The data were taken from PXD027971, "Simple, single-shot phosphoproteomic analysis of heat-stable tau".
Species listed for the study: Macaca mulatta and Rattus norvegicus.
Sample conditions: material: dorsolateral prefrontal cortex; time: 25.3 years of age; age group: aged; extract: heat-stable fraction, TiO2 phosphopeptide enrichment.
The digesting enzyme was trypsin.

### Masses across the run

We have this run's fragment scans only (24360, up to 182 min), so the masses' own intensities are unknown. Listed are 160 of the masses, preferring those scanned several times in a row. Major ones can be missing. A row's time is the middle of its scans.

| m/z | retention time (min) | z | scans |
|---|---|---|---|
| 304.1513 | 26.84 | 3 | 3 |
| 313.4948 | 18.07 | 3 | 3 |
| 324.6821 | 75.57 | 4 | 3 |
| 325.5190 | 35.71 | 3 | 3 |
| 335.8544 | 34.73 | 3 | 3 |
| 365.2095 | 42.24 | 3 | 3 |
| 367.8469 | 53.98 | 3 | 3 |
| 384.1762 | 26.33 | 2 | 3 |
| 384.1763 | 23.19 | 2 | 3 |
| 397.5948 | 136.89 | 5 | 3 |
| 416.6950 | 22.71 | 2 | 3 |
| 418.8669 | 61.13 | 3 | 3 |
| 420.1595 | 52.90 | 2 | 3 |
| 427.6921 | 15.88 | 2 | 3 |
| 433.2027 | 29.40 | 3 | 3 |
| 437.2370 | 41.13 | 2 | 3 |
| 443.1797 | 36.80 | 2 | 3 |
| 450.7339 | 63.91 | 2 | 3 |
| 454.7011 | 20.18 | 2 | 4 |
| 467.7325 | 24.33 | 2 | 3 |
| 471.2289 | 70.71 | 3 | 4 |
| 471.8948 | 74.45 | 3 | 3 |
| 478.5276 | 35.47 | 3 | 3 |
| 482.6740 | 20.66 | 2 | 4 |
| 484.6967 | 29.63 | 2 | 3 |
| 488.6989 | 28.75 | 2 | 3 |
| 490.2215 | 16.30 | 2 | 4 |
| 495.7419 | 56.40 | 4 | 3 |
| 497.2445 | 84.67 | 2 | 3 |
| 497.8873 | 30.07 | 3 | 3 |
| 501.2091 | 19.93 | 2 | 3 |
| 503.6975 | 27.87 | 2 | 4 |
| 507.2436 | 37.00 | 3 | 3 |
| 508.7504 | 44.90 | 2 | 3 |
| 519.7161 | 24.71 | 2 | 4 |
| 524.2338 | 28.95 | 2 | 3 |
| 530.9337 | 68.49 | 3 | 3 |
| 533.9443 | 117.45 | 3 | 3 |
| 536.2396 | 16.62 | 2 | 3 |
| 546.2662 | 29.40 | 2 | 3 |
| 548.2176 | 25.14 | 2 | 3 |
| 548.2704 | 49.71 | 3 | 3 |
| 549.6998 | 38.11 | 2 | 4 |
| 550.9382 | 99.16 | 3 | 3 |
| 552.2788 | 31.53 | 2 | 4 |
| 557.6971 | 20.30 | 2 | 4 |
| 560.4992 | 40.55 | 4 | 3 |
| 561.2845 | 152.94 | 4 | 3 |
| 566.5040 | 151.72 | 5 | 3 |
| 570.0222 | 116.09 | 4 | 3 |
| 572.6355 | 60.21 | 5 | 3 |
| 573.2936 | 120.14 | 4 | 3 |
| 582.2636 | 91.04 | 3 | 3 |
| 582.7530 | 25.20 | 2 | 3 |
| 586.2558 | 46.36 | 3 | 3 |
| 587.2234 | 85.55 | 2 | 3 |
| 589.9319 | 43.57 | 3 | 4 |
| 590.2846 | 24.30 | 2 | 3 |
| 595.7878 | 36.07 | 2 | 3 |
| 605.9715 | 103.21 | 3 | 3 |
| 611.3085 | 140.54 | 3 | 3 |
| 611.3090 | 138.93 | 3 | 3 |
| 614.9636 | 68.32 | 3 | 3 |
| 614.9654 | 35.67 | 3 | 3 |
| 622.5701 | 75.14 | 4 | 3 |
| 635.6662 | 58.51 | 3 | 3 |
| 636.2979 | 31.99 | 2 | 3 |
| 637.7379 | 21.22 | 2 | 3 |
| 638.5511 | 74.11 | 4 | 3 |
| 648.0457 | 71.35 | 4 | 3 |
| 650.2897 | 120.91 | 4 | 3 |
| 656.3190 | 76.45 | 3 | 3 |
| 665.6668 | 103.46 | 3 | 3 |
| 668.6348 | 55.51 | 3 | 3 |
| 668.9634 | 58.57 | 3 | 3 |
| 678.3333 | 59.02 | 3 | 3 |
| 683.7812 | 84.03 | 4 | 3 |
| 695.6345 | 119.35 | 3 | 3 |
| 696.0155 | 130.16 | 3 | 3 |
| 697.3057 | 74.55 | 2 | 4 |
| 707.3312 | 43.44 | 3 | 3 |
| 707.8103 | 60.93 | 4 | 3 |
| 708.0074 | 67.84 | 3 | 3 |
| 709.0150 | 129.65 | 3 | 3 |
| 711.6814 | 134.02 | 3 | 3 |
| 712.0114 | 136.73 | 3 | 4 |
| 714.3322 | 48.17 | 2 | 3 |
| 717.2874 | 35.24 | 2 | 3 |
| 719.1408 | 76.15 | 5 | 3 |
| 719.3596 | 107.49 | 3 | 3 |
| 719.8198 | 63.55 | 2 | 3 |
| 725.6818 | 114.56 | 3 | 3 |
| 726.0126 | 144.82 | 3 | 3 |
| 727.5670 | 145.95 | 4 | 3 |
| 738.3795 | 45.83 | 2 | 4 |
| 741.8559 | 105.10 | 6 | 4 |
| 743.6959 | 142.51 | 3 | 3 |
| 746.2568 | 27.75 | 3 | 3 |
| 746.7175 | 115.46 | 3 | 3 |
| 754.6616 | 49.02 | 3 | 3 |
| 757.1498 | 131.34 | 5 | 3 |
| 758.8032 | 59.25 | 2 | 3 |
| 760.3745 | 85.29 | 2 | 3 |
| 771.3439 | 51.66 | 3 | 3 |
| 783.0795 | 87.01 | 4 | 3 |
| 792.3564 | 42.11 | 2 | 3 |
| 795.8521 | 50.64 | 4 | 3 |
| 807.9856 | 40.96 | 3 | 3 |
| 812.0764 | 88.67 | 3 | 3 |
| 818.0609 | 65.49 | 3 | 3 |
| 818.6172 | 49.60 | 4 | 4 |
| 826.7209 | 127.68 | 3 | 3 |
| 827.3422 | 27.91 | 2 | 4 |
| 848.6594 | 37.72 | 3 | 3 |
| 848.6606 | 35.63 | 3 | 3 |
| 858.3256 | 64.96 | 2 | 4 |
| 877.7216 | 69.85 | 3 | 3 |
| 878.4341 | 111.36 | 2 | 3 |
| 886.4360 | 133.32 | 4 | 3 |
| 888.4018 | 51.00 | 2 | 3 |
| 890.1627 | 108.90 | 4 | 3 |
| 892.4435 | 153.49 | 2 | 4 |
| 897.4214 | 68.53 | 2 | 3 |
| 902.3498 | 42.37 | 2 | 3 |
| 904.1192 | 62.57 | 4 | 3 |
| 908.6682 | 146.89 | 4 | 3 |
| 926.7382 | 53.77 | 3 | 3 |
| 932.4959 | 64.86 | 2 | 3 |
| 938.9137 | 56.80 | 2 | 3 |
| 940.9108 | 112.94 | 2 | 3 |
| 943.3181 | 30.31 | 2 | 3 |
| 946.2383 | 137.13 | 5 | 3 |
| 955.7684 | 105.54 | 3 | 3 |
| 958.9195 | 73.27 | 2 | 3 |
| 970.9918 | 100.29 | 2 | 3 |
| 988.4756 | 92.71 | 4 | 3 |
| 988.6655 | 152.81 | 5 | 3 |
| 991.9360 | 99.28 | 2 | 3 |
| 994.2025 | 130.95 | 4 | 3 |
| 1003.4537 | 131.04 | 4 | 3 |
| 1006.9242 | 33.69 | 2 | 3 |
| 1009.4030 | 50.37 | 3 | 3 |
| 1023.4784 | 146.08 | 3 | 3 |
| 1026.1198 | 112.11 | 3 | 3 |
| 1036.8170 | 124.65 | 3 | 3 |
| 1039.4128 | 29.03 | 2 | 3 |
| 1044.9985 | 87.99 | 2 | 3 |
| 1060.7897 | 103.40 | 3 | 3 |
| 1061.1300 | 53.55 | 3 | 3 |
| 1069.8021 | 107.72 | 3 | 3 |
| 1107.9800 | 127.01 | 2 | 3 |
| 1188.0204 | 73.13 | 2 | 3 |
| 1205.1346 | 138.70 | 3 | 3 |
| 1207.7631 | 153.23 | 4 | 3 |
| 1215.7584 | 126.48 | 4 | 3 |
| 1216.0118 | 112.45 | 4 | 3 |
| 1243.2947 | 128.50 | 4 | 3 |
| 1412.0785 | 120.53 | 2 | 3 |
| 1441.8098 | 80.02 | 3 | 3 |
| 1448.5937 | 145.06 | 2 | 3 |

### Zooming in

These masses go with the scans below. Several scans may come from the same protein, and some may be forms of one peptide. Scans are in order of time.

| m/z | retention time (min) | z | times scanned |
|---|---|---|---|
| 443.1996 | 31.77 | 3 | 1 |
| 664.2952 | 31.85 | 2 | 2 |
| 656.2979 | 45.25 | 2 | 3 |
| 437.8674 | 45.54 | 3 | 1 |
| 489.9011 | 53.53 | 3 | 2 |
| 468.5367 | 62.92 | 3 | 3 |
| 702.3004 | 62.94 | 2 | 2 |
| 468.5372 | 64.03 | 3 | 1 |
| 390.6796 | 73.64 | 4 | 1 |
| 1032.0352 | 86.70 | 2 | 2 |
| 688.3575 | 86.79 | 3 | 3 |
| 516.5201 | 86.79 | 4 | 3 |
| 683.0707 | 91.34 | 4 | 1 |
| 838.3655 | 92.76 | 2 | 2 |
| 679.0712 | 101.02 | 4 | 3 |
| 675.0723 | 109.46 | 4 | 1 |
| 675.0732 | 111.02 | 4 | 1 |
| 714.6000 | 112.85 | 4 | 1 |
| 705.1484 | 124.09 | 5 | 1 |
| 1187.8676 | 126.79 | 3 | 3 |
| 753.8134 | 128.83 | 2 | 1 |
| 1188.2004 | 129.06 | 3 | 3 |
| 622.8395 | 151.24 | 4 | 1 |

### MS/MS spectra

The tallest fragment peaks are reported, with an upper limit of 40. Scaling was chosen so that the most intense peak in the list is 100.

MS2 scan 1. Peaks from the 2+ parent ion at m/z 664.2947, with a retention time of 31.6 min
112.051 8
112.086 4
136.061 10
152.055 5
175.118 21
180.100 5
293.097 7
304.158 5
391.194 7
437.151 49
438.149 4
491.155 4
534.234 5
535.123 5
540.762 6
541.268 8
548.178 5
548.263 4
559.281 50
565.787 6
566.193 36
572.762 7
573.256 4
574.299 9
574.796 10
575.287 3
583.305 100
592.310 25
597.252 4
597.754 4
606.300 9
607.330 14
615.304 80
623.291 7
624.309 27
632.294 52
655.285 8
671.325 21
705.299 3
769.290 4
Ion assignments:
mz,ion
175.118,y1
304.158,y2
391.194,y3
559.281,y5
534.234,y9++
541.268,y5-H2O
671.325,b6-H3PO4
615.304,p-H3PO4++
632.294,p-CH4SO++
655.285,p-H2O++
112.086,immonium R-NH3
Possible sequences:
- LM[Oxidation]GQRS[Phospho]PASER [firm]
Protein: N-deacetylase and N-sulfotransferase 1 (NDST1, F6PL92)

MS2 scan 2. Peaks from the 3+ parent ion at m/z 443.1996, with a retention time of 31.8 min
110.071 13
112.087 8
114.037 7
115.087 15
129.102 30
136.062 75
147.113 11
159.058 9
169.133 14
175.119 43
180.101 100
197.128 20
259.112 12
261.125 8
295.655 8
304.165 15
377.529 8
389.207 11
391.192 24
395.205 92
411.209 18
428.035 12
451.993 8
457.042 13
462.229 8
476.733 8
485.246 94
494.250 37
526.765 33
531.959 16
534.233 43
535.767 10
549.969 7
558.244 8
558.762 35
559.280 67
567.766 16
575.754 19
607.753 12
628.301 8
The same neutral mass as scan 1, in a different charge state and at about the same time. Shared peaks include scan 1's y1, y3, y5 and y9++.
Ion assignments:
mz,ion
175.119,y1
391.192,y3
462.229,y4
559.280,y5
534.233,y9++
607.753,y10++
261.125,b2
628.301,y6-H3PO4
485.246,y9-H3PO4++
558.762,y10-H3PO4++
575.754,y10-CH4SO++
197.128,b2-CH4SO
112.087,immonium R-NH3
Possible sequences:
- LM[Oxidation]GQRS[Phospho]PASER [firm]
Protein: N-deacetylase and N-sulfotransferase 1 (NDST1, F6PL92)

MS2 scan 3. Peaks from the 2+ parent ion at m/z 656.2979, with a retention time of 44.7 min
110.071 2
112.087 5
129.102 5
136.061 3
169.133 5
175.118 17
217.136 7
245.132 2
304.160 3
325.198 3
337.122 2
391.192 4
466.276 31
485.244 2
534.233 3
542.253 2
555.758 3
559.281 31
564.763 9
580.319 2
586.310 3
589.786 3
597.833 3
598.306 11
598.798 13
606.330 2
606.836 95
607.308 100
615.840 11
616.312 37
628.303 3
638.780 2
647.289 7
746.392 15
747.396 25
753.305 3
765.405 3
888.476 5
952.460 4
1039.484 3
Against scan 1, this peptide measures about 15.99 Da lighter. Shared peaks include that scan's y1, y2, y3, y5 and y9++.
Ion assignments:
mz,ion
175.118,y1
304.160,y2
391.192,y3
559.281,y5
534.233,y9++
245.132,b2
586.310,b5
753.305,b6
542.253,y5-NH3
628.303,y6-H3PO4
485.244,y9-H3PO4++
217.136,a2
607.308,p-H3PO4++
647.289,p-H2O++
112.087,immonium R-NH3
Possible sequences:
- LMGQRS[Phospho]PASER [firm]
Protein: N-deacetylase and N-sulfotransferase 1 (NDST1, F6PL92)

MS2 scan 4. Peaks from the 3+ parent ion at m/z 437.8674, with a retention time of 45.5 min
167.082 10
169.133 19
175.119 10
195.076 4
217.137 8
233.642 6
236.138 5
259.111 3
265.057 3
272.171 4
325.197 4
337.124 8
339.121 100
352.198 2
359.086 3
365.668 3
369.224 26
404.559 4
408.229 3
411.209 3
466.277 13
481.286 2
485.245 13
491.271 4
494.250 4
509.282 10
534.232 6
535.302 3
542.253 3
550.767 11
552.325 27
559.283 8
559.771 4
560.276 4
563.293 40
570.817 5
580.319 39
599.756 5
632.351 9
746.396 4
Same neutral mass as scan 3, at another charge. Shared peaks include scan 3's y1, y5 and y9++.
Ion assignments:
mz,ion
175.119,y1
559.283,y5
534.232,y9++
599.756,y10++
542.253,y5-NH3
485.245,y9-H3PO4++
550.767,y10-H3PO4++
217.137,a2
Possible sequences:
- LMGQRS[Phospho]PASER [good]
Protein: N-deacetylase and N-sulfotransferase 1 (NDST1, F6PL92)

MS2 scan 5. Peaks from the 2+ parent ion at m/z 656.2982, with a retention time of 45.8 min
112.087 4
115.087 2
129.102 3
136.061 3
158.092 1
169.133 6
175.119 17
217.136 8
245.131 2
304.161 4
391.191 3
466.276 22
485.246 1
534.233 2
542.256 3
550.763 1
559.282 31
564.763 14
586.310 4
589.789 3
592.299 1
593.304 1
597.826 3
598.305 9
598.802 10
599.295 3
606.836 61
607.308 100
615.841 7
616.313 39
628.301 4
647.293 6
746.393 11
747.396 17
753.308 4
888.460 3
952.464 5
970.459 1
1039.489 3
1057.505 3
The same precursor as scan 3. Recurring here: that scan's b2, b5, b6, y1, y2, y3, y5 and y9++.
Ion assignments:
mz,ion
175.119,y1
304.161,y2
391.191,y3
559.282,y5
534.233,y9++
245.131,b2
586.310,b5
753.308,b6
158.092,y1-NH3
542.256,y5-NH3
628.301,y6-H3PO4
485.246,y9-H3PO4++
550.763,y10-H3PO4++
1039.489,b10-H3PO4
217.136,a2
607.308,p-H3PO4++
647.293,p-H2O++
112.087,immonium R-NH3
Possible sequences:
- LMGQRS[Phospho]PASER [firm]
Protein: N-deacetylase and N-sulfotransferase 1 (NDST1, F6PL92)

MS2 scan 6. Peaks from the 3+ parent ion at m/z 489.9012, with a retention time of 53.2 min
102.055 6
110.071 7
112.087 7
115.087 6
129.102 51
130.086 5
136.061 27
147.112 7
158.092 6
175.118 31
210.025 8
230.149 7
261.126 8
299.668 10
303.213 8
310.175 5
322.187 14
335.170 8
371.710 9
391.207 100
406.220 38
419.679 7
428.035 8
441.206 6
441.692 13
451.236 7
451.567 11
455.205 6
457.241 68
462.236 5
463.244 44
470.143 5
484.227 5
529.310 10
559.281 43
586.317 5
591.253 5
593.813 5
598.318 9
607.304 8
Relative to scan 2, the neutral mass is about 140.10 Da heavier. The peaks in common include scan 2's y1, y4 and y5.
Ion assignments:
mz,ion
175.118,y1
462.236,y4
559.281,y5
441.692,y7++
586.317,b5
371.710,b6++
455.205,b7++
158.092,y1-NH3
607.304,y11-H3PO4++
406.220,b7-H3PO4++
457.241,p-H3PO4+++
484.227,p-NH3+++
102.055,immonium E
112.087,immonium R-NH3
Possible sequences:
- RLMGQRS[Phospho]PASER [firm]
Protein: N-deacetylase and N-sulfotransferase 1 (NDST1, F6PL92)

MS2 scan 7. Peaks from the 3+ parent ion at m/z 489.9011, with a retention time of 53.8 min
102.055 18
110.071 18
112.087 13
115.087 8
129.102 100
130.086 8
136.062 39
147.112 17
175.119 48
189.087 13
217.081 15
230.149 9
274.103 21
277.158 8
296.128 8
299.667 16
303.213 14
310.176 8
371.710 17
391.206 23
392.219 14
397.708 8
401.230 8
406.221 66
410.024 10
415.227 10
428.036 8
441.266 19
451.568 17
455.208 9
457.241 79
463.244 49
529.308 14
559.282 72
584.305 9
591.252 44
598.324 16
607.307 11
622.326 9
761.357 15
Same precursor as scan 6. Recurring here: that scan's b6++, b7++, y1 and y5.
Ion assignments:
mz,ion
175.119,y1
559.282,y5
401.230,b3
371.710,b6++
455.208,b7++
607.307,y11-H3PO4++
406.221,b7-H3PO4++
457.241,p-H3PO4+++
102.055,immonium E
112.087,immonium R-NH3
Possible sequences:
- RLMGQRS[Phospho]PASER [good]
Protein: N-deacetylase and N-sulfotransferase 1 (NDST1, F6PL92)

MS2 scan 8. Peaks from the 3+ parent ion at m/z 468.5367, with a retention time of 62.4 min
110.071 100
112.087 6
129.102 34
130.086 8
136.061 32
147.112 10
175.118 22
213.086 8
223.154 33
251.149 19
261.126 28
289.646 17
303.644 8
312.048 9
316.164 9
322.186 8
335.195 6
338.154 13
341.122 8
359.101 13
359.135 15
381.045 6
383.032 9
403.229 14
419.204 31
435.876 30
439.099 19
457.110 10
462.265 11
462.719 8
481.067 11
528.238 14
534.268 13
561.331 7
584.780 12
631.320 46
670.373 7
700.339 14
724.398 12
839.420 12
Ion assignments:
mz,ion
175.118,y1
403.229,y3
534.268,y4
631.320,y5
316.164,y5++
251.149,b2
303.644,b5++
700.339,y6-H3PO4
419.204,y7-H3PO4++
462.719,y8-H3PO4++
528.238,y9-H3PO4++
584.780,y10-H3PO4++
338.154,b6-H3PO4++
223.154,a2
435.876,p-H3PO4+++
110.071,immonium H
112.087,immonium R-NH3
Possible sequences:
- HIMSHS[Phospho]PMVER [firm]
Protein: N-deacetylase and N-sulfotransferase 1 (NDST1, F6PL92)

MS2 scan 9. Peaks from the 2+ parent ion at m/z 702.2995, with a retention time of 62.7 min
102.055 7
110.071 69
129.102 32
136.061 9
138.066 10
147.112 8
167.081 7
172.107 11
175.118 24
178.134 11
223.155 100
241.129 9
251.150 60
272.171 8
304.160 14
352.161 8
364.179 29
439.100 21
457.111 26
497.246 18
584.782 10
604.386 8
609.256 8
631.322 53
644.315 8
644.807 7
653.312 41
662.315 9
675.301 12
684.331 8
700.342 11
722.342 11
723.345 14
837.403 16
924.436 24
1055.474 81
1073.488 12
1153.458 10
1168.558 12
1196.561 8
The same neutral mass as scan 8, in a different charge state and at about the same time. Shared peaks include that scan's b2, y1 and y5.
Ion assignments:
mz,ion
175.118,y1
304.160,y2
631.322,y5
1153.458,y9
251.150,b2
700.342,y6-H3PO4
837.403,y7-H3PO4
924.436,y8-H3PO4
1055.474,y9-H3PO4
1168.558,y10-H3PO4
584.782,y10-H3PO4++
364.179,b3-H2O
675.301,b6-H3PO4
223.155,a2
653.312,p-H3PO4++
102.055,immonium E
110.071,immonium H
Possible sequences:
- HIMSHS[Phospho]PMVER [firm]
Protein: N-deacetylase and N-sulfotransferase 1 (NDST1, F6PL92)

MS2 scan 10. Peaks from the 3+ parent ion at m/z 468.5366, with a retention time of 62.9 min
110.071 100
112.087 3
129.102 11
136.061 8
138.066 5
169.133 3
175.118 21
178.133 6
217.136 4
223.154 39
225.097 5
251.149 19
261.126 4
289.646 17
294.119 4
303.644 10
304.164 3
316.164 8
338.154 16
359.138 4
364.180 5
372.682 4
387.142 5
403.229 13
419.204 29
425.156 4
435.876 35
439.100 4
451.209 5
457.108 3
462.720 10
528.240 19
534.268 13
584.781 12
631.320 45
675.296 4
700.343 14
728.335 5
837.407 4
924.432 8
The same precursor as scan 8. The peaks in common include scan 8's b2, b5++, y1, y3, y4, y5 and y5++.
Ion assignments:
mz,ion
175.118,y1
304.164,y2
403.229,y3
534.268,y4
631.320,y5
316.164,y5++
251.149,b2
303.644,b5++
387.142,b6++
700.343,y6-H3PO4
837.407,y7-H3PO4
419.204,y7-H3PO4++
924.432,y8-H3PO4
462.720,y8-H3PO4++
528.240,y9-H3PO4++
584.781,y10-H3PO4++
364.180,b3-H2O
451.209,b4-H2O
675.296,b6-H3PO4
338.154,b6-H3PO4++
223.154,a2
435.876,p-H3PO4+++
225.097,SH internal
110.071,immonium H
112.087,immonium R-NH3
Possible sequences:
- HIMSHS[Phospho]PMVER [firm]
Protein: N-deacetylase and N-sulfotransferase 1 (NDST1, F6PL92)

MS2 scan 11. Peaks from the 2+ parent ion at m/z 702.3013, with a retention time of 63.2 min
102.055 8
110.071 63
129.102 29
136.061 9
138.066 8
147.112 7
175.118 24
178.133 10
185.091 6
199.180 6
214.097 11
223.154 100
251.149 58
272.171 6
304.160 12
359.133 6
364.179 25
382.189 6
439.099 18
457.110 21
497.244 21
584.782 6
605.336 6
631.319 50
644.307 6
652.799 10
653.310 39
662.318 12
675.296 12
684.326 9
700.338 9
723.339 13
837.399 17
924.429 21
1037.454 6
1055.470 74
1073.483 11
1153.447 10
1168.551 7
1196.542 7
The same neutral mass as scan 10, at another charge and at about the same time. The peaks in common include scan 10's b2, y1, y2 and y5.
Ion assignments:
mz,ion
175.118,y1
304.160,y2
631.319,y5
1153.447,y9
251.149,b2
382.189,b3
700.338,y6-H3PO4
837.399,y7-H3PO4
924.429,y8-H3PO4
1055.470,y9-H3PO4
1168.551,y10-H3PO4
584.782,y10-H3PO4++
364.179,b3-H2O
675.296,b6-H3PO4
223.154,a2
653.310,p-H3PO4++
102.055,immonium E
110.071,immonium H
Possible sequences:
- HIMSHS[Phospho]PMVER [firm]
Protein: N-deacetylase and N-sulfotransferase 1 (NDST1, F6PL92)

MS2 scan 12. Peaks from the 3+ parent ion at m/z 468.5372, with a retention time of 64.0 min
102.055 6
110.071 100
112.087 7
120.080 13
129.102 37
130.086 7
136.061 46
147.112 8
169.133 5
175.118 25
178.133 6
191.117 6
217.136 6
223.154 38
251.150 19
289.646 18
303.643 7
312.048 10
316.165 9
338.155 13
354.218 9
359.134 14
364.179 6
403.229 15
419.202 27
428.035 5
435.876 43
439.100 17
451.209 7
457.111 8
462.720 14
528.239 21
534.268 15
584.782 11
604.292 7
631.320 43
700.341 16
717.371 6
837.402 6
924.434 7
Same precursor as scan 8, but 2 min later. The peaks in common include scan 8's b2, b5++, y1, y3, y4, y5 and y5++.
Ion assignments:
mz,ion
175.118,y1
403.229,y3
534.268,y4
631.320,y5
316.165,y5++
251.150,b2
303.643,b5++
700.341,y6-H3PO4
837.402,y7-H3PO4
419.202,y7-H3PO4++
924.434,y8-H3PO4
462.720,y8-H3PO4++
528.239,y9-H3PO4++
584.782,y10-H3PO4++
364.179,b3-H2O
451.209,b4-H2O
338.155,b6-H3PO4++
223.154,a2
435.876,p-H3PO4+++
102.055,immonium E
110.071,immonium H
112.087,immonium R-NH3
Possible sequences:
- HIMSHS[Phospho]PMVER [firm]
Protein: N-deacetylase and N-sulfotransferase 1 (NDST1, F6PL92)

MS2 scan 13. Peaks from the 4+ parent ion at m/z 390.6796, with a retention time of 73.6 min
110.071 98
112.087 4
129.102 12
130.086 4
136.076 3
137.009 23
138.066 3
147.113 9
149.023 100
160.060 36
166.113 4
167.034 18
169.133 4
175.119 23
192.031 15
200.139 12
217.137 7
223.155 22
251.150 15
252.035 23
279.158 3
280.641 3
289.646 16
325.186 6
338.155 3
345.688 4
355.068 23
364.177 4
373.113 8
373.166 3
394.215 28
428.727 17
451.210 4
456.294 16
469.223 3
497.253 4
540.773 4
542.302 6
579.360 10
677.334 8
Against scan 12, the neutral mass is about 156.10 Da heavier. Shared peaks include that scan's b2 and y1. Shifted by that mass, divided by the ion's charge: that scan's y5++ to 394.215 (y6++ here).
Ion assignments:
mz,ion
175.119,y1
166.113,y2++
345.688,y5++
394.215,y6++
251.150,b2
469.223,b4
542.302,y4-NH3
428.727,y7-H3PO4++
497.253,y8-H3PO4++
540.773,y9-H3PO4++
364.177,b3-H2O
451.210,b4-H2O
338.155,b6-H3PO4++
223.155,a2
110.071,immonium H
112.087,immonium R-NH3
Possible sequences:
- HIMSHS[Phospho]PMVERR [firm]
Protein: N-deacetylase and N-sulfotransferase 1 (NDST1, F6PL92)

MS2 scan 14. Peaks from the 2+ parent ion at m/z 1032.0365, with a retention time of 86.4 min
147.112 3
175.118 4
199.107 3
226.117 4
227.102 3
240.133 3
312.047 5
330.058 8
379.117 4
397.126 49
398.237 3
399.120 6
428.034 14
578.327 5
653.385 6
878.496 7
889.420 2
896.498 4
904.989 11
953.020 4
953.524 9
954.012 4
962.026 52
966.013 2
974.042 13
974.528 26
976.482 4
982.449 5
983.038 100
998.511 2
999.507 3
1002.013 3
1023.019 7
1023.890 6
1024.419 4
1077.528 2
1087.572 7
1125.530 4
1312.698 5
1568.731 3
Ion assignments:
mz,ion
175.118,y1
653.385,y5
976.482,y7
240.133,b3
578.327,b6
1087.572,b11
878.496,y7-H3PO4
1312.698,b13-H3PO4
983.038,p-H3PO4++
1023.019,p-H2O++
Possible sequences:
- APAPQLPSIPDRS[Phospho]PRPQR [good]
Protein: N-deacetylase and N-sulfotransferase 1 (NDST1, F6PL92)

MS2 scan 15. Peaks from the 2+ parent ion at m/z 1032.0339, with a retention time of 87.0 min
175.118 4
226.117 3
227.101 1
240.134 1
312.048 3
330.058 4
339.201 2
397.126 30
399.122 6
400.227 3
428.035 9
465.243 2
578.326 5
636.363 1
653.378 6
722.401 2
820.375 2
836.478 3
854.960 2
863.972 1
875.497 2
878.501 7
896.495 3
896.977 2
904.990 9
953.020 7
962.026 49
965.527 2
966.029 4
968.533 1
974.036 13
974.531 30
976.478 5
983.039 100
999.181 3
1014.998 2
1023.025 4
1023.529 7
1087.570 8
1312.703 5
The same precursor as scan 14. Recurring here: scan 14's b3, b6, b11, y1, y5 and y7.
Ion assignments:
mz,ion
175.118,y1
400.227,y3
653.378,y5
820.375,y6
976.478,y7
240.134,b3
465.243,b5
578.326,b6
875.497,b9
1087.570,b11
722.401,y6-H3PO4
878.501,y7-H3PO4
1312.703,b13-H3PO4
983.039,p-H3PO4++
1023.025,p-H2O++
226.117,PQ internal
339.201,PQL internal
636.363,PQLPSI internal
1023.529,p-H2O++ isotope
Possible sequences:
- APAPQLPSIPDRS[Phospho]PRPQR [firm]
Protein: N-deacetylase and N-sulfotransferase 1 (NDST1, F6PL92)

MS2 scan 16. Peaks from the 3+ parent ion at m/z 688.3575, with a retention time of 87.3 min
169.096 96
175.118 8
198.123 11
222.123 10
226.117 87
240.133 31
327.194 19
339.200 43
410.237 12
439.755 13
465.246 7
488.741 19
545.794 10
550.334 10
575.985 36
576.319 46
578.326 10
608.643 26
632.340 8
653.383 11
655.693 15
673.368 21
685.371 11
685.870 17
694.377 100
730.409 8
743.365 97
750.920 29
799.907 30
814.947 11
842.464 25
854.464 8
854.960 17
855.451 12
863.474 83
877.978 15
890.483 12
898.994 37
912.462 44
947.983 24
The same neutral mass as scan 15, at another charge and at about the same time. Recurring here: that scan's b3, b5, b6, y1 and y5.
Ion assignments:
mz,ion
175.118,y1
653.383,y5
327.194,y5++
488.741,y7++
743.365,y12++
799.907,y13++
912.462,y15++
608.643,y15+++
947.983,y16++
169.096,b2
240.133,b3
465.246,b5
578.326,b6
439.755,y7-H3PO4++
545.794,y9-H3PO4++
694.377,y12-H3PO4++
750.920,y13-H3PO4++
814.947,y14-H3PO4++
863.474,y15-H3PO4++
898.994,y16-H3PO4++
222.123,b3-H2O
550.334,a6
655.693,p-H3PO4+++
198.123,PQ-CO internal
226.117,PQ internal
339.200,PQL internal
410.237,APQL internal
Possible sequences:
- APAPQLPSIPDRS[Phospho]PRPQR [firm]
Protein: N-deacetylase and N-sulfotransferase 1 (NDST1, F6PL92)

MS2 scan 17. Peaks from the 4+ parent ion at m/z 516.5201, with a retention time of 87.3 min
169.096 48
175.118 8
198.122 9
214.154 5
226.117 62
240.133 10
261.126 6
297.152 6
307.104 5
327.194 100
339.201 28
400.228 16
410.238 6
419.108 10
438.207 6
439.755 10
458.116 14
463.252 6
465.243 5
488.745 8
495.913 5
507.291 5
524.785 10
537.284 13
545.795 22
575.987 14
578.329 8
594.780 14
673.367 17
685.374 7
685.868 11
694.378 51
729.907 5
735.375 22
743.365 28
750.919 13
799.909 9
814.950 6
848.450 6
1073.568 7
Same neutral mass as scan 16, in a different charge state and at about the same time. Recurring here: scan 16's b3, b5, b6, y1, y5++, y7++, y12++ and y13++.
Ion assignments:
mz,ion
175.118,y1
400.228,y3
327.194,y5++
488.745,y7++
594.780,y9++
743.365,y12++
495.913,y12+++
799.909,y13++
169.096,b2
240.133,b3
465.243,b5
578.329,b6
439.755,y7-H3PO4++
545.795,y9-H3PO4++
694.378,y12-H3PO4++
750.919,y13-H3PO4++
814.950,y14-H3PO4++
198.122,PQ-CO internal
226.117,PQ internal
297.152,APQ internal
339.201,PQL internal
410.238,APQL internal
507.291,PAPQL internal
Possible sequences:
- APAPQLPSIPDRS[Phospho]PRPQR [firm]
Protein: N-deacetylase and N-sulfotransferase 1 (NDST1, F6PL92)

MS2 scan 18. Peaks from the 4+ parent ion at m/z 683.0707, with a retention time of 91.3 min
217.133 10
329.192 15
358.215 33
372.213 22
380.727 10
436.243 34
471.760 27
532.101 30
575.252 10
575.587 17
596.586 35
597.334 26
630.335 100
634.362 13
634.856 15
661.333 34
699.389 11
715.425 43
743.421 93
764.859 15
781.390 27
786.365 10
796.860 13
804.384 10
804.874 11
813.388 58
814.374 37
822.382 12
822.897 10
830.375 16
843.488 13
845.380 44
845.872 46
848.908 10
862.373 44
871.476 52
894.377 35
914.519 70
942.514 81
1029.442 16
Ion assignments:
mz,ion
661.333,y5
894.377,y15++
596.586,y15+++
329.192,b3
630.335,b6
743.421,b7
372.213,b7++
871.476,b8
436.243,b8++
942.514,b9
471.760,b9++
597.334,y5-CH4SO
796.860,y14-H3PO4++
845.380,y15-H3PO4++
862.373,y15-CH4SO++
715.425,a7
843.488,a8
914.519,a9
Possible sequences:
- TARPFGIQAPGGTSQM[Oxidation]ERS[Phospho]PM[Oxidation]LER [tentative]
- TARPFGIQAPGGTS[Phospho]QM[Oxidation]ERSPM[Oxidation]LER [speculative]
- TARPFGIQAPGGT[Phospho]SQM[Oxidation]ERSPM[Oxidation]LER [speculative]
Protein: N-deacetylase and N-sulfotransferase 1 (NDST1, F6PL92)

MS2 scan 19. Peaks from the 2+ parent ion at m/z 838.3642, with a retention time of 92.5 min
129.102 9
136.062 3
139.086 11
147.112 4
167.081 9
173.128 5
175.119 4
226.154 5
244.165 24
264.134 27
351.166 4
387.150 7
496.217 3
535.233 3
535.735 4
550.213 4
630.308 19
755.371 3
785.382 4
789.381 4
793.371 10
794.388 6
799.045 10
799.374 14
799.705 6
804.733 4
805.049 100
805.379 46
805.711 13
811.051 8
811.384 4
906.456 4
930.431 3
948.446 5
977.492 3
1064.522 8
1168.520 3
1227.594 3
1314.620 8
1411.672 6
Ion assignments:
mz,ion
147.112,y1
244.165,y2
630.308,y6
793.371,y7
906.456,y8
977.492,y9
1064.522,y10
1227.594,y11
1314.620,y12
1411.672,y13
129.102,y1-H2O
226.154,y2-H2O
167.081,b2-H3PO4
264.134,b3-H3PO4
351.166,b4-H3PO4
785.382,b8-H3PO4
948.446,b9-H3PO4
789.381,p-H3PO4++
387.150,PSSD internal
Possible sequences:
- S[Phospho]PPSYSALYPSSDPK [firm]
Protein: N-deacetylase and N-sulfotransferase 1 (NDST1, F6PL92)

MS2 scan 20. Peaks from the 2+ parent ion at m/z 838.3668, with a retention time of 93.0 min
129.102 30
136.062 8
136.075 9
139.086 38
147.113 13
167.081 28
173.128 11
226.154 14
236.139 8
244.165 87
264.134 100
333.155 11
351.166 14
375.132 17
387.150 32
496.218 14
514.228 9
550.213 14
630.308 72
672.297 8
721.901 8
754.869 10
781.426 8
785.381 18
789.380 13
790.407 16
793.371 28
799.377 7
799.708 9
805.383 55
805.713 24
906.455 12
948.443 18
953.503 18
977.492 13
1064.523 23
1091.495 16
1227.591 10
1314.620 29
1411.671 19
The same precursor as scan 19. The peaks in common include that scan's y6, y7, y8, y9, y10, y11, y12 and y13.
Ion assignments:
mz,ion
147.113,y1
244.165,y2
630.308,y6
793.371,y7
906.455,y8
977.492,y9
1064.523,y10
1227.591,y11
1314.620,y12
1411.671,y13
754.869,y14++
129.102,y1-H2O
226.154,y2-H2O
167.081,b2-H3PO4
264.134,b3-H3PO4
351.166,b4-H3PO4
514.228,b5-H3PO4
672.297,b7-H3PO4
785.381,b8-H3PO4
948.443,b9-H3PO4
789.380,p-H3PO4++
387.150,PSSD internal
136.075,immonium Y
Possible sequences:
- S[Phospho]PPSYSALYPSSDPK [firm]
Protein: N-deacetylase and N-sulfotransferase 1 (NDST1, F6PL92)

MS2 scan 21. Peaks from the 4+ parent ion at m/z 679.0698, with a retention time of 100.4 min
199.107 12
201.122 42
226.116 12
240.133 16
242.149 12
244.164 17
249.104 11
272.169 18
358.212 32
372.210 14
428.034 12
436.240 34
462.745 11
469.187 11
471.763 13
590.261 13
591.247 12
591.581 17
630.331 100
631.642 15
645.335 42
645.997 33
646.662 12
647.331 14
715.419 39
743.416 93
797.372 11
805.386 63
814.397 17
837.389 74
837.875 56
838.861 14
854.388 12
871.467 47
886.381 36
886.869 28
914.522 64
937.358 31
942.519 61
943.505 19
Ion assignments:
mz,ion
645.335,y5
886.381,y15++
591.247,y15+++
630.331,b6
743.416,b7
372.210,b7++
871.467,b8
436.240,b8++
942.519,b9
471.763,b9++
837.389,y15-H3PO4++
462.745,b9-H2O++
715.419,a7
226.116,APG internal
242.149,IQ internal
591.581,y15+++ isotope
Possible sequences:
- TARPFGIQAPGGTSQM[Oxidation]ERS[Phospho]PMLER [tentative]
- TARPFGIQAPGGTS[Phospho]QM[Oxidation]ERSPMLER [speculative]
- TARPFGIQAPGGT[Phospho]SQM[Oxidation]ERSPMLER [speculative]
Protein: N-deacetylase and N-sulfotransferase 1 (NDST1, F6PL92), if the peptide is right

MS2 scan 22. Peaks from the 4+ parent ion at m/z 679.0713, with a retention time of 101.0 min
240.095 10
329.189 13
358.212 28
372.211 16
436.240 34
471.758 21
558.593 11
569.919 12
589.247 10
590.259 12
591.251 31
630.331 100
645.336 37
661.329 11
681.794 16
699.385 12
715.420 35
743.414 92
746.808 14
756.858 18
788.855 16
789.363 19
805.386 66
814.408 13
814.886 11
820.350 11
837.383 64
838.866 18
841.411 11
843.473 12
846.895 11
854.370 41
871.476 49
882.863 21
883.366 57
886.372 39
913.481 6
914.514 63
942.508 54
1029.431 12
Ion assignments:
mz,ion
645.336,y5
886.372,y15++
591.251,y15+++
329.189,b3
630.331,b6
743.414,b7
372.211,b7++
871.476,b8
436.240,b8++
942.508,b9
471.758,b9++
788.855,y14-H3PO4++
837.383,y15-H3PO4++
854.370,y15-CH4SO++
715.420,a7
843.473,a8
914.514,a9
789.363,y14-H3PO4++ isotope
Possible sequences:
- TARPFGIQAPGGTSQM[Oxidation]ERS[Phospho]PMLER [tentative]
- TARPFGIQAPGGTS[Phospho]QM[Oxidation]ERSPMLER [speculative]
- TARPFGIQAPGGT[Phospho]SQM[Oxidation]ERSPMLER [speculative]
- TARPFGIQAPGGTS[Phospho]QMERSPM[Oxidation]LER [speculative]
Protein: N-deacetylase and N-sulfotransferase 1 (NDST1, F6PL92)

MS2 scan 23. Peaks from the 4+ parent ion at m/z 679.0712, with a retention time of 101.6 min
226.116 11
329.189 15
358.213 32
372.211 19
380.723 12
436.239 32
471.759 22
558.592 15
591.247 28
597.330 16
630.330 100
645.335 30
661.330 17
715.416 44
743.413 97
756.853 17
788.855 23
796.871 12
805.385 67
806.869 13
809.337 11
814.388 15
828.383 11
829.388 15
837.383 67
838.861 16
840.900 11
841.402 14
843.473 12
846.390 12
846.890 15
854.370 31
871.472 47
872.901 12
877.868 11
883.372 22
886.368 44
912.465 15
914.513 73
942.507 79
Ion assignments:
mz,ion
661.330,y5
809.337,y13++
886.368,y15++
591.247,y15+++
329.189,b3
630.330,b6
743.413,b7
372.211,b7++
871.472,b8
436.239,b8++
942.507,b9
471.759,b9++
597.330,y5-CH4SO
788.855,y14-H3PO4++
837.383,y15-H3PO4++
854.370,y15-CH4SO++
877.868,y15-NH3++
872.901,y16-H3PO4++
715.416,a7
843.473,a8
914.513,a9
226.116,APG internal
Possible sequences:
- TARPFGIQAPGGTSQMERS[Phospho]PM[Oxidation]LER [tentative]
- TARPFGIQAPGGTSQM[Oxidation]ERS[Phospho]PMLER [speculative]
- TARPFGIQAPGGTS[Phospho]QM[Oxidation]ERSPMLER [speculative]
Protein: N-deacetylase and N-sulfotransferase 1 (NDST1, F6PL92)

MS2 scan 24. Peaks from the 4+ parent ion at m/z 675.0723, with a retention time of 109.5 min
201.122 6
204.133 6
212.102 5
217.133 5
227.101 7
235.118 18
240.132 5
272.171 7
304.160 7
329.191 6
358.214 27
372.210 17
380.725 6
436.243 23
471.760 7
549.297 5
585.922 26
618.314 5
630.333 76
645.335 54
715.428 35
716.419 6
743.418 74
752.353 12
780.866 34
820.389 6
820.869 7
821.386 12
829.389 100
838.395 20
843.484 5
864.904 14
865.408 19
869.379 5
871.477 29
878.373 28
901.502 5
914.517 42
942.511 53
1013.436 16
Ion assignments:
mz,ion
304.160,y2
645.335,y5
878.373,y15++
585.922,y15+++
329.191,b3
630.333,b6
743.418,b7
372.210,b7++
871.477,b8
436.243,b8++
942.511,b9
471.760,b9++
865.408,b17++
752.353,y13-H3PO4++
780.866,y14-H3PO4++
829.389,y15-H3PO4++
869.379,y15-H2O++
864.904,y16-H3PO4++
843.484,a8
914.517,a9
212.102,PGG internal
Possible sequences:
- TARPFGIQAPGGTSQMERS[Phospho]PMLER [fair]
- TARPFGIQAPGGTS[Phospho]QMERSPMLER [speculative]
- TARPFGIQAPGGT[Phospho]SQMERSPMLER [speculative]
Protein: N-deacetylase and N-sulfotransferase 1 (NDST1, F6PL92)

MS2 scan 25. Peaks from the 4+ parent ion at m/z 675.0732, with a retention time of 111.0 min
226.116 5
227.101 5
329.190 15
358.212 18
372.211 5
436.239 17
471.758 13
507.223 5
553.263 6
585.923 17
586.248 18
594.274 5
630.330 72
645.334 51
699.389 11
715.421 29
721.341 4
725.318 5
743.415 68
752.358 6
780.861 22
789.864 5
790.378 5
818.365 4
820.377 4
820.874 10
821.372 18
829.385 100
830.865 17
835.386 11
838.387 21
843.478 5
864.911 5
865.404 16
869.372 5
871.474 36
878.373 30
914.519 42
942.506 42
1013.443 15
Ion assignments:
mz,ion
645.334,y5
878.373,y15++
585.923,y15+++
329.190,b3
630.330,b6
743.415,b7
372.211,b7++
871.474,b8
436.239,b8++
942.506,b9
471.758,b9++
865.404,b17++
752.358,y13-H3PO4++
780.861,y14-H3PO4++
829.385,y15-H3PO4++
869.372,y15-H2O++
864.911,y16-H3PO4++
715.421,a7
843.478,a8
914.519,a9
226.116,APG internal
Possible sequences:
- TARPFGIQAPGGTSQMERS[Phospho]PMLER [fair]
- TARPFGIQAPGGTS[Phospho]QMERSPMLER [speculative]
- TARPFGIQAPGGT[Phospho]SQMERSPMLER [speculative]
Protein: N-deacetylase and N-sulfotransferase 1 (NDST1, F6PL92)

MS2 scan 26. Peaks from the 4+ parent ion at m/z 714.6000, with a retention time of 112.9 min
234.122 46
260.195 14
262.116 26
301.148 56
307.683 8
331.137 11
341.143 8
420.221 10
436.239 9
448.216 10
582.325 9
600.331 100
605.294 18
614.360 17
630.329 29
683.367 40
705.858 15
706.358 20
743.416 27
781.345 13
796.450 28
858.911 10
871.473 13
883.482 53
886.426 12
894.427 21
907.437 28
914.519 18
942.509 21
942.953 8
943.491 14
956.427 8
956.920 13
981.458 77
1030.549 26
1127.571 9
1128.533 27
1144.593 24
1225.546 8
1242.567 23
Ion assignments:
mz,ion
956.427,y16++
894.427,y23+++
630.329,b6
743.416,b7
871.473,b8
436.239,b8++
942.509,b9
858.911,y15-H3PO4++
907.437,y16-H3PO4++
942.953,y17-H3PO4++
914.519,a9
956.920,y16++ isotope
Possible sequences:
- TARPFGIQAPGGTSQMERS[Phospho]PMLERR with an M+2 precursor [tentative]
- TARPFGIQAPGGTS[Phospho]QMERSPMLERR with an M+2 precursor [speculative]
- TARPFGIQAPGGT[Phospho]SQMERSPMLERR with an M+2 precursor [speculative]
Protein: N-deacetylase and N-sulfotransferase 1 (NDST1, F6PL92)

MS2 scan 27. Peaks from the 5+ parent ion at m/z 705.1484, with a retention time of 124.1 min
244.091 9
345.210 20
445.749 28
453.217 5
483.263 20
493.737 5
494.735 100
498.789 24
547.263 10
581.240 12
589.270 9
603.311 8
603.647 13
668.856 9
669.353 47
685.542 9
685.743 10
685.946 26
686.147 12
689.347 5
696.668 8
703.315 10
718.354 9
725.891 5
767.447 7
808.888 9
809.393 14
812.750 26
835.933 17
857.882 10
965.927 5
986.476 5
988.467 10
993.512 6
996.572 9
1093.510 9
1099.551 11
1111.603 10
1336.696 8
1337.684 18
Ion assignments:
mz,ion
345.210,y3
996.572,y9
498.789,y9++
1111.603,y10
1337.684,y12
669.353,y12++
725.891,y13++
835.933,y15++
603.311,y16+++
581.240,b5
453.217,b8++
857.882,b15++
483.263,b5-H3PO4
988.467,b9-H2O
494.735,b9-H2O++
808.888,b15-H3PO4++
685.542,p-H3PO4^5
603.647,y16+++ isotope
685.743,p-H3PO4^5 isotope
685.946,p-H3PO4^5 2nd isotope
686.147,p-H3PO4^5 3rd isotope
809.393,b15-H3PO4++ isotope
Possible sequences:
- VAS[Phospho]RSPARTPPASLY[Phospho]HGYLPEN[Deamidated]GVLRPEPTK [good]
Protein: N-deacetylase and N-sulfotransferase 1 (NDST1, F6PL92)

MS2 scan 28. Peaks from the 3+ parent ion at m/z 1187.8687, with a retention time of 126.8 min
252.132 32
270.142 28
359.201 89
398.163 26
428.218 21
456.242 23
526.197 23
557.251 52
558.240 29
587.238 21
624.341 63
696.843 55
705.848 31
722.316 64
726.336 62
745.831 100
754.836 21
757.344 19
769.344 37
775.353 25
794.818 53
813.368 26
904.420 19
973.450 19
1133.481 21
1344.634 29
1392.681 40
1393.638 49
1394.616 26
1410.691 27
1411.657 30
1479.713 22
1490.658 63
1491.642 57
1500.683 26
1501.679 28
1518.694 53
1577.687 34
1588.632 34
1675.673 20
Ion assignments:
mz,ion
359.201,y3
526.197,y4
722.316,y6
1588.632,y14
794.818,y14++
1675.673,y15
1518.694,b15
428.218,y4-H3PO4
624.341,y6-H3PO4
904.420,y8-H3PO4
1133.481,y11-H3PO4
1490.658,y14-H3PO4
745.831,y14-H3PO4++
1577.687,y15-H3PO4
973.450,y19-H3PO4++
775.353,b8-H2O
1500.683,b15-H2O
1501.679,b15-NH3
252.132,PTA-H2O internal
270.142,PTA internal
398.163,PGQD internal
456.242,PTAVS internal
587.238,PPYGGD internal
Possible sequences:
- SSPGLYTSPGQDSLQPTAVSPPYGGDIS[Phospho]PVS[Phospho]PSR [good]
Protein: N-deacetylase and N-sulfotransferase 1 (NDST1, F6PL92)

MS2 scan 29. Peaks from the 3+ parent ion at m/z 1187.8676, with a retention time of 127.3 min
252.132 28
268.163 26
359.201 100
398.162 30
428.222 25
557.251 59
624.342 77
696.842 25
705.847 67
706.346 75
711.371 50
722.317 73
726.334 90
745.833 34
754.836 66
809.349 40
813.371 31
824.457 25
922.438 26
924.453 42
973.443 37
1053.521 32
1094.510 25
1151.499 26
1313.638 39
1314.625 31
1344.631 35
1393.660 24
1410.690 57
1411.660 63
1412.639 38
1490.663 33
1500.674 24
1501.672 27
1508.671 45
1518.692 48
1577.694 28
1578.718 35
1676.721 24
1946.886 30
The same precursor as scan 28. A modification may sit on another residue here, which would move the fragments between the two sites. Shared peaks include that scan's b15, y3 and y6.
Ion assignments:
mz,ion
359.201,y3
722.317,y6
809.349,y7
922.438,y8
1151.499,y11
1508.671,y14
754.836,y14++
1518.692,b15
428.222,y4-H3PO4
624.342,y6-H3PO4
711.371,y7-H3PO4
824.457,y8-H3PO4
1053.521,y11-H3PO4
1313.638,y13-H3PO4
1410.690,y14-H3PO4
1490.663,y14-H2O
705.847,y14-H3PO4++
745.833,y14-H2O++
1577.694,y15-H3PO4
973.443,y19-H3PO4++
1500.674,b15-H2O
1501.672,b15-NH3
268.163,PGL internal
398.162,PGQD internal
706.346,y14-H3PO4++ isotope
Possible sequences:
- SSPGLYTSPGQDSLQPTAVS[Phospho]PPYGGDISPVS[Phospho]PSR [fair]
Protein: N-deacetylase and N-sulfotransferase 1 (NDST1, F6PL92), if the peptide is right

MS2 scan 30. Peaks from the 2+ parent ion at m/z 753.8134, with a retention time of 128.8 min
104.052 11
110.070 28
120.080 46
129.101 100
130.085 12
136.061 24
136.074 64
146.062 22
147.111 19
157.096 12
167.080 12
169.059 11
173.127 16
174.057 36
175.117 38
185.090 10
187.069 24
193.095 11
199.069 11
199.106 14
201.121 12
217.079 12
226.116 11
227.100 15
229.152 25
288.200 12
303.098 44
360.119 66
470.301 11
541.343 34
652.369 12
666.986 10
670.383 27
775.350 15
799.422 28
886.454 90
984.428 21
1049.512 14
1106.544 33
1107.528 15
Ion assignments:
mz,ion
175.117,y1
288.200,y2
984.428,y8
174.057,b1
303.098,b2
360.119,b3
470.301,y4-H3PO4
541.343,y5-H3PO4
670.383,y6-H3PO4
799.422,y7-H3PO4
886.454,y8-H3PO4
1049.512,y9-H3PO4
1106.544,y10-H3PO4
146.062,a1
169.059,EG-H2O internal
187.069,EG internal
199.069,SE-H2O internal
217.079,SE internal
104.052,immonium M
136.074,immonium Y
Possible sequences:
- [Acetyl]-MEGYSEEAS[Phospho]LLR [firm]
Protein: N-deacetylase and N-sulfotransferase 1 (NDST1, F6PL92)

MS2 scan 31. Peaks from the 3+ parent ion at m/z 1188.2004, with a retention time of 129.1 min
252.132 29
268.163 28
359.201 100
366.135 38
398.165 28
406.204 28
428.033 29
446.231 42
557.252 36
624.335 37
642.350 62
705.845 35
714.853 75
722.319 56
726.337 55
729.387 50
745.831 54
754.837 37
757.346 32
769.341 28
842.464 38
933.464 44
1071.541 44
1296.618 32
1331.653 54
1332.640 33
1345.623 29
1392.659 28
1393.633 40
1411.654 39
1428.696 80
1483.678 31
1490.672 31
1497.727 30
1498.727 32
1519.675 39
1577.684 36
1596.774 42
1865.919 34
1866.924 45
Ion assignments:
mz,ion
359.201,y3
446.231,y4
642.350,y6
729.387,y7
842.464,y8
1071.541,y11
1331.653,y13
1428.696,y14
714.853,y14++
624.335,y6-H2O
1411.654,y14-NH3
705.845,y14-H2O++
1497.727,y15-H3PO4
1577.684,y15-H2O
1596.774,y16-H3PO4
1865.919,y19-H3PO4
933.464,y19-H3PO4++
268.163,PGL internal
398.165,PGQD internal
1498.727,y15-H3PO4 isotope
1866.924,y19-H3PO4 isotope
Possible sequences:
- SSPGLYTS[Phospho]PGQDSLQPTAVS[Phospho]PPYGGDISPVSPSR with an M+1 precursor [speculative]
- SS[Phospho]PGLYTSPGQDSLQPTAVS[Phospho]PPYGGDISPVSPSR with an M+1 precursor [speculative]
- SSPGLYT[Phospho]SPGQDSLQPTAVS[Phospho]PPYGGDISPVSPSR with an M+1 precursor [speculative]
- S[Phospho]SPGLYTSPGQDSLQPTAVS[Phospho]PPYGGDISPVSPSR with an M+1 precursor [speculative]
Protein: N-deacetylase and N-sulfotransferase 1 (NDST1, F6PL92)

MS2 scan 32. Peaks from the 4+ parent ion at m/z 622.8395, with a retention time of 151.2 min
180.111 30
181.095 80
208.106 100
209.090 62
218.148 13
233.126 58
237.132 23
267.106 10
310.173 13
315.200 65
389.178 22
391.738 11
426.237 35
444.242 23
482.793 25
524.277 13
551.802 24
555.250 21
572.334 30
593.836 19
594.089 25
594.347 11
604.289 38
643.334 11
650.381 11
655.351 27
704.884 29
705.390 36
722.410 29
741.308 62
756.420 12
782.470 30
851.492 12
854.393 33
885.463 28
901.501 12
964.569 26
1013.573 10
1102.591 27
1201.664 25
Ion assignments:
mz,ion
218.148,y2
315.200,y3
444.242,y4
572.334,y5
782.470,y7
391.738,y7++
851.492,y8-H3PO4
964.569,y9-H3PO4
482.793,y9-H3PO4++
208.106,b2-H2O
209.090,b2-NH3
655.351,b11-H2O++
704.884,b12-H2O++
389.178,PYQ internal
705.390,b12-H2O++ isotope
Possible sequences:
- QPPYQLRPSLFVLS[Phospho]PIKEPAK [tentative]
- QPPYQLRPS[Phospho]LFVLSPIKEPAK [speculative]
Protein: N-deacetylase and N-sulfotransferase 1 (NDST1, F6PL92)

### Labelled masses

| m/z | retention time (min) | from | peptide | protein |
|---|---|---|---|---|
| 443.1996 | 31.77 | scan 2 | LM[Oxidation]GQRS[Phospho]PASER | NDST1 |
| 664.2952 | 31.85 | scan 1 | LM[Oxidation]GQRS[Phospho]PASER | NDST1 |
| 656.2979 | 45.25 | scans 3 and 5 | LMGQRS[Phospho]PASER | NDST1 |
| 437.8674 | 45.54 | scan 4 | LMGQRS[Phospho]PASER | NDST1 |
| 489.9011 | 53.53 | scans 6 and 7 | RLMGQRS[Phospho]PASER | NDST1 |
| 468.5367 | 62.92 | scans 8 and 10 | HIMSHS[Phospho]PMVER | NDST1 |
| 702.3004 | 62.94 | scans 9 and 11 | HIMSHS[Phospho]PMVER | NDST1 |
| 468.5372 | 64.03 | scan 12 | HIMSHS[Phospho]PMVER | NDST1 |
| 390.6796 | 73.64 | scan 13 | HIMSHS[Phospho]PMVERR | NDST1 |
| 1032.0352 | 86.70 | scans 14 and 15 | APAPQLPSIPDRS[Phospho]PRPQR | NDST1 |
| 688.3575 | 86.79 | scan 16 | APAPQLPSIPDRS[Phospho]PRPQR | NDST1 |
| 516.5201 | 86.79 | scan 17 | APAPQLPSIPDRS[Phospho]PRPQR | NDST1 |
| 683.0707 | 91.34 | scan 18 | TARPFGIQAPGGTSQM[Oxidation]ERS[Phospho]PM[Oxidation]LER (site uncertain) | NDST1 |
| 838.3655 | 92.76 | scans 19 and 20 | S[Phospho]PPSYSALYPSSDPK | NDST1 |
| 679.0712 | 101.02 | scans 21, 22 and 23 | TARPFGIQAPGGTSQM[Oxidation]ERS[Phospho]PMLER (site uncertain) | NDST1 |
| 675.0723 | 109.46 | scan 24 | TARPFGIQAPGGTSQMERS[Phospho]PMLER (site uncertain) | NDST1 |
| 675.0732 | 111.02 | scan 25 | TARPFGIQAPGGTSQMERS[Phospho]PMLER (site uncertain) | NDST1 |
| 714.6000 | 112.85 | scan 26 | TARPFGIQAPGGTSQMERS[Phospho]PMLERR with an M+2 precursor (site uncertain) | NDST1 |
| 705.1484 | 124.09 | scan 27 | VAS[Phospho]RSPARTPPASLY[Phospho]HGYLPEN[Deamidated]GVLRPEPTK | NDST1 |
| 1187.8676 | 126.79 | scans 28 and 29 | SSPGLYTSPGQDSLQPTAVSPPYGGDIS[Phospho]PVS[Phospho]PSR | NDST1 |
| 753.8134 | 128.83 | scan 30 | [Acetyl]-MEGYSEEAS[Phospho]LLR | NDST1 |
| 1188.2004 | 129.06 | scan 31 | SSPGLYTS[Phospho]PGQDSLQPTAVS[Phospho]PPYGGDISPVSPSR with an M+1 precursor (site uncertain) | NDST1 |
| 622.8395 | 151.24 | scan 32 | QPPYQLRPSLFVLS[Phospho]PIKEPAK (site uncertain) | NDST1 |

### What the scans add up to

- Scans 1, 2, 3, 4, 5, 6, 7, 8, 9, 10, 11, 12, 13, 14, 15, 16, 17, 18, 19, 20, 22, 23, 24, 25, 26, 27, 28, 30, 31 and 32: 12 peptides of N-deacetylase and N-sulfotransferase 1 (NDST1, F6PL92). These scans cover residues 245-256, 483-507, 513-553, 580-594, 775-826 and 863-896 of its 1141 residues. Scans 21 and 29 may belong here too.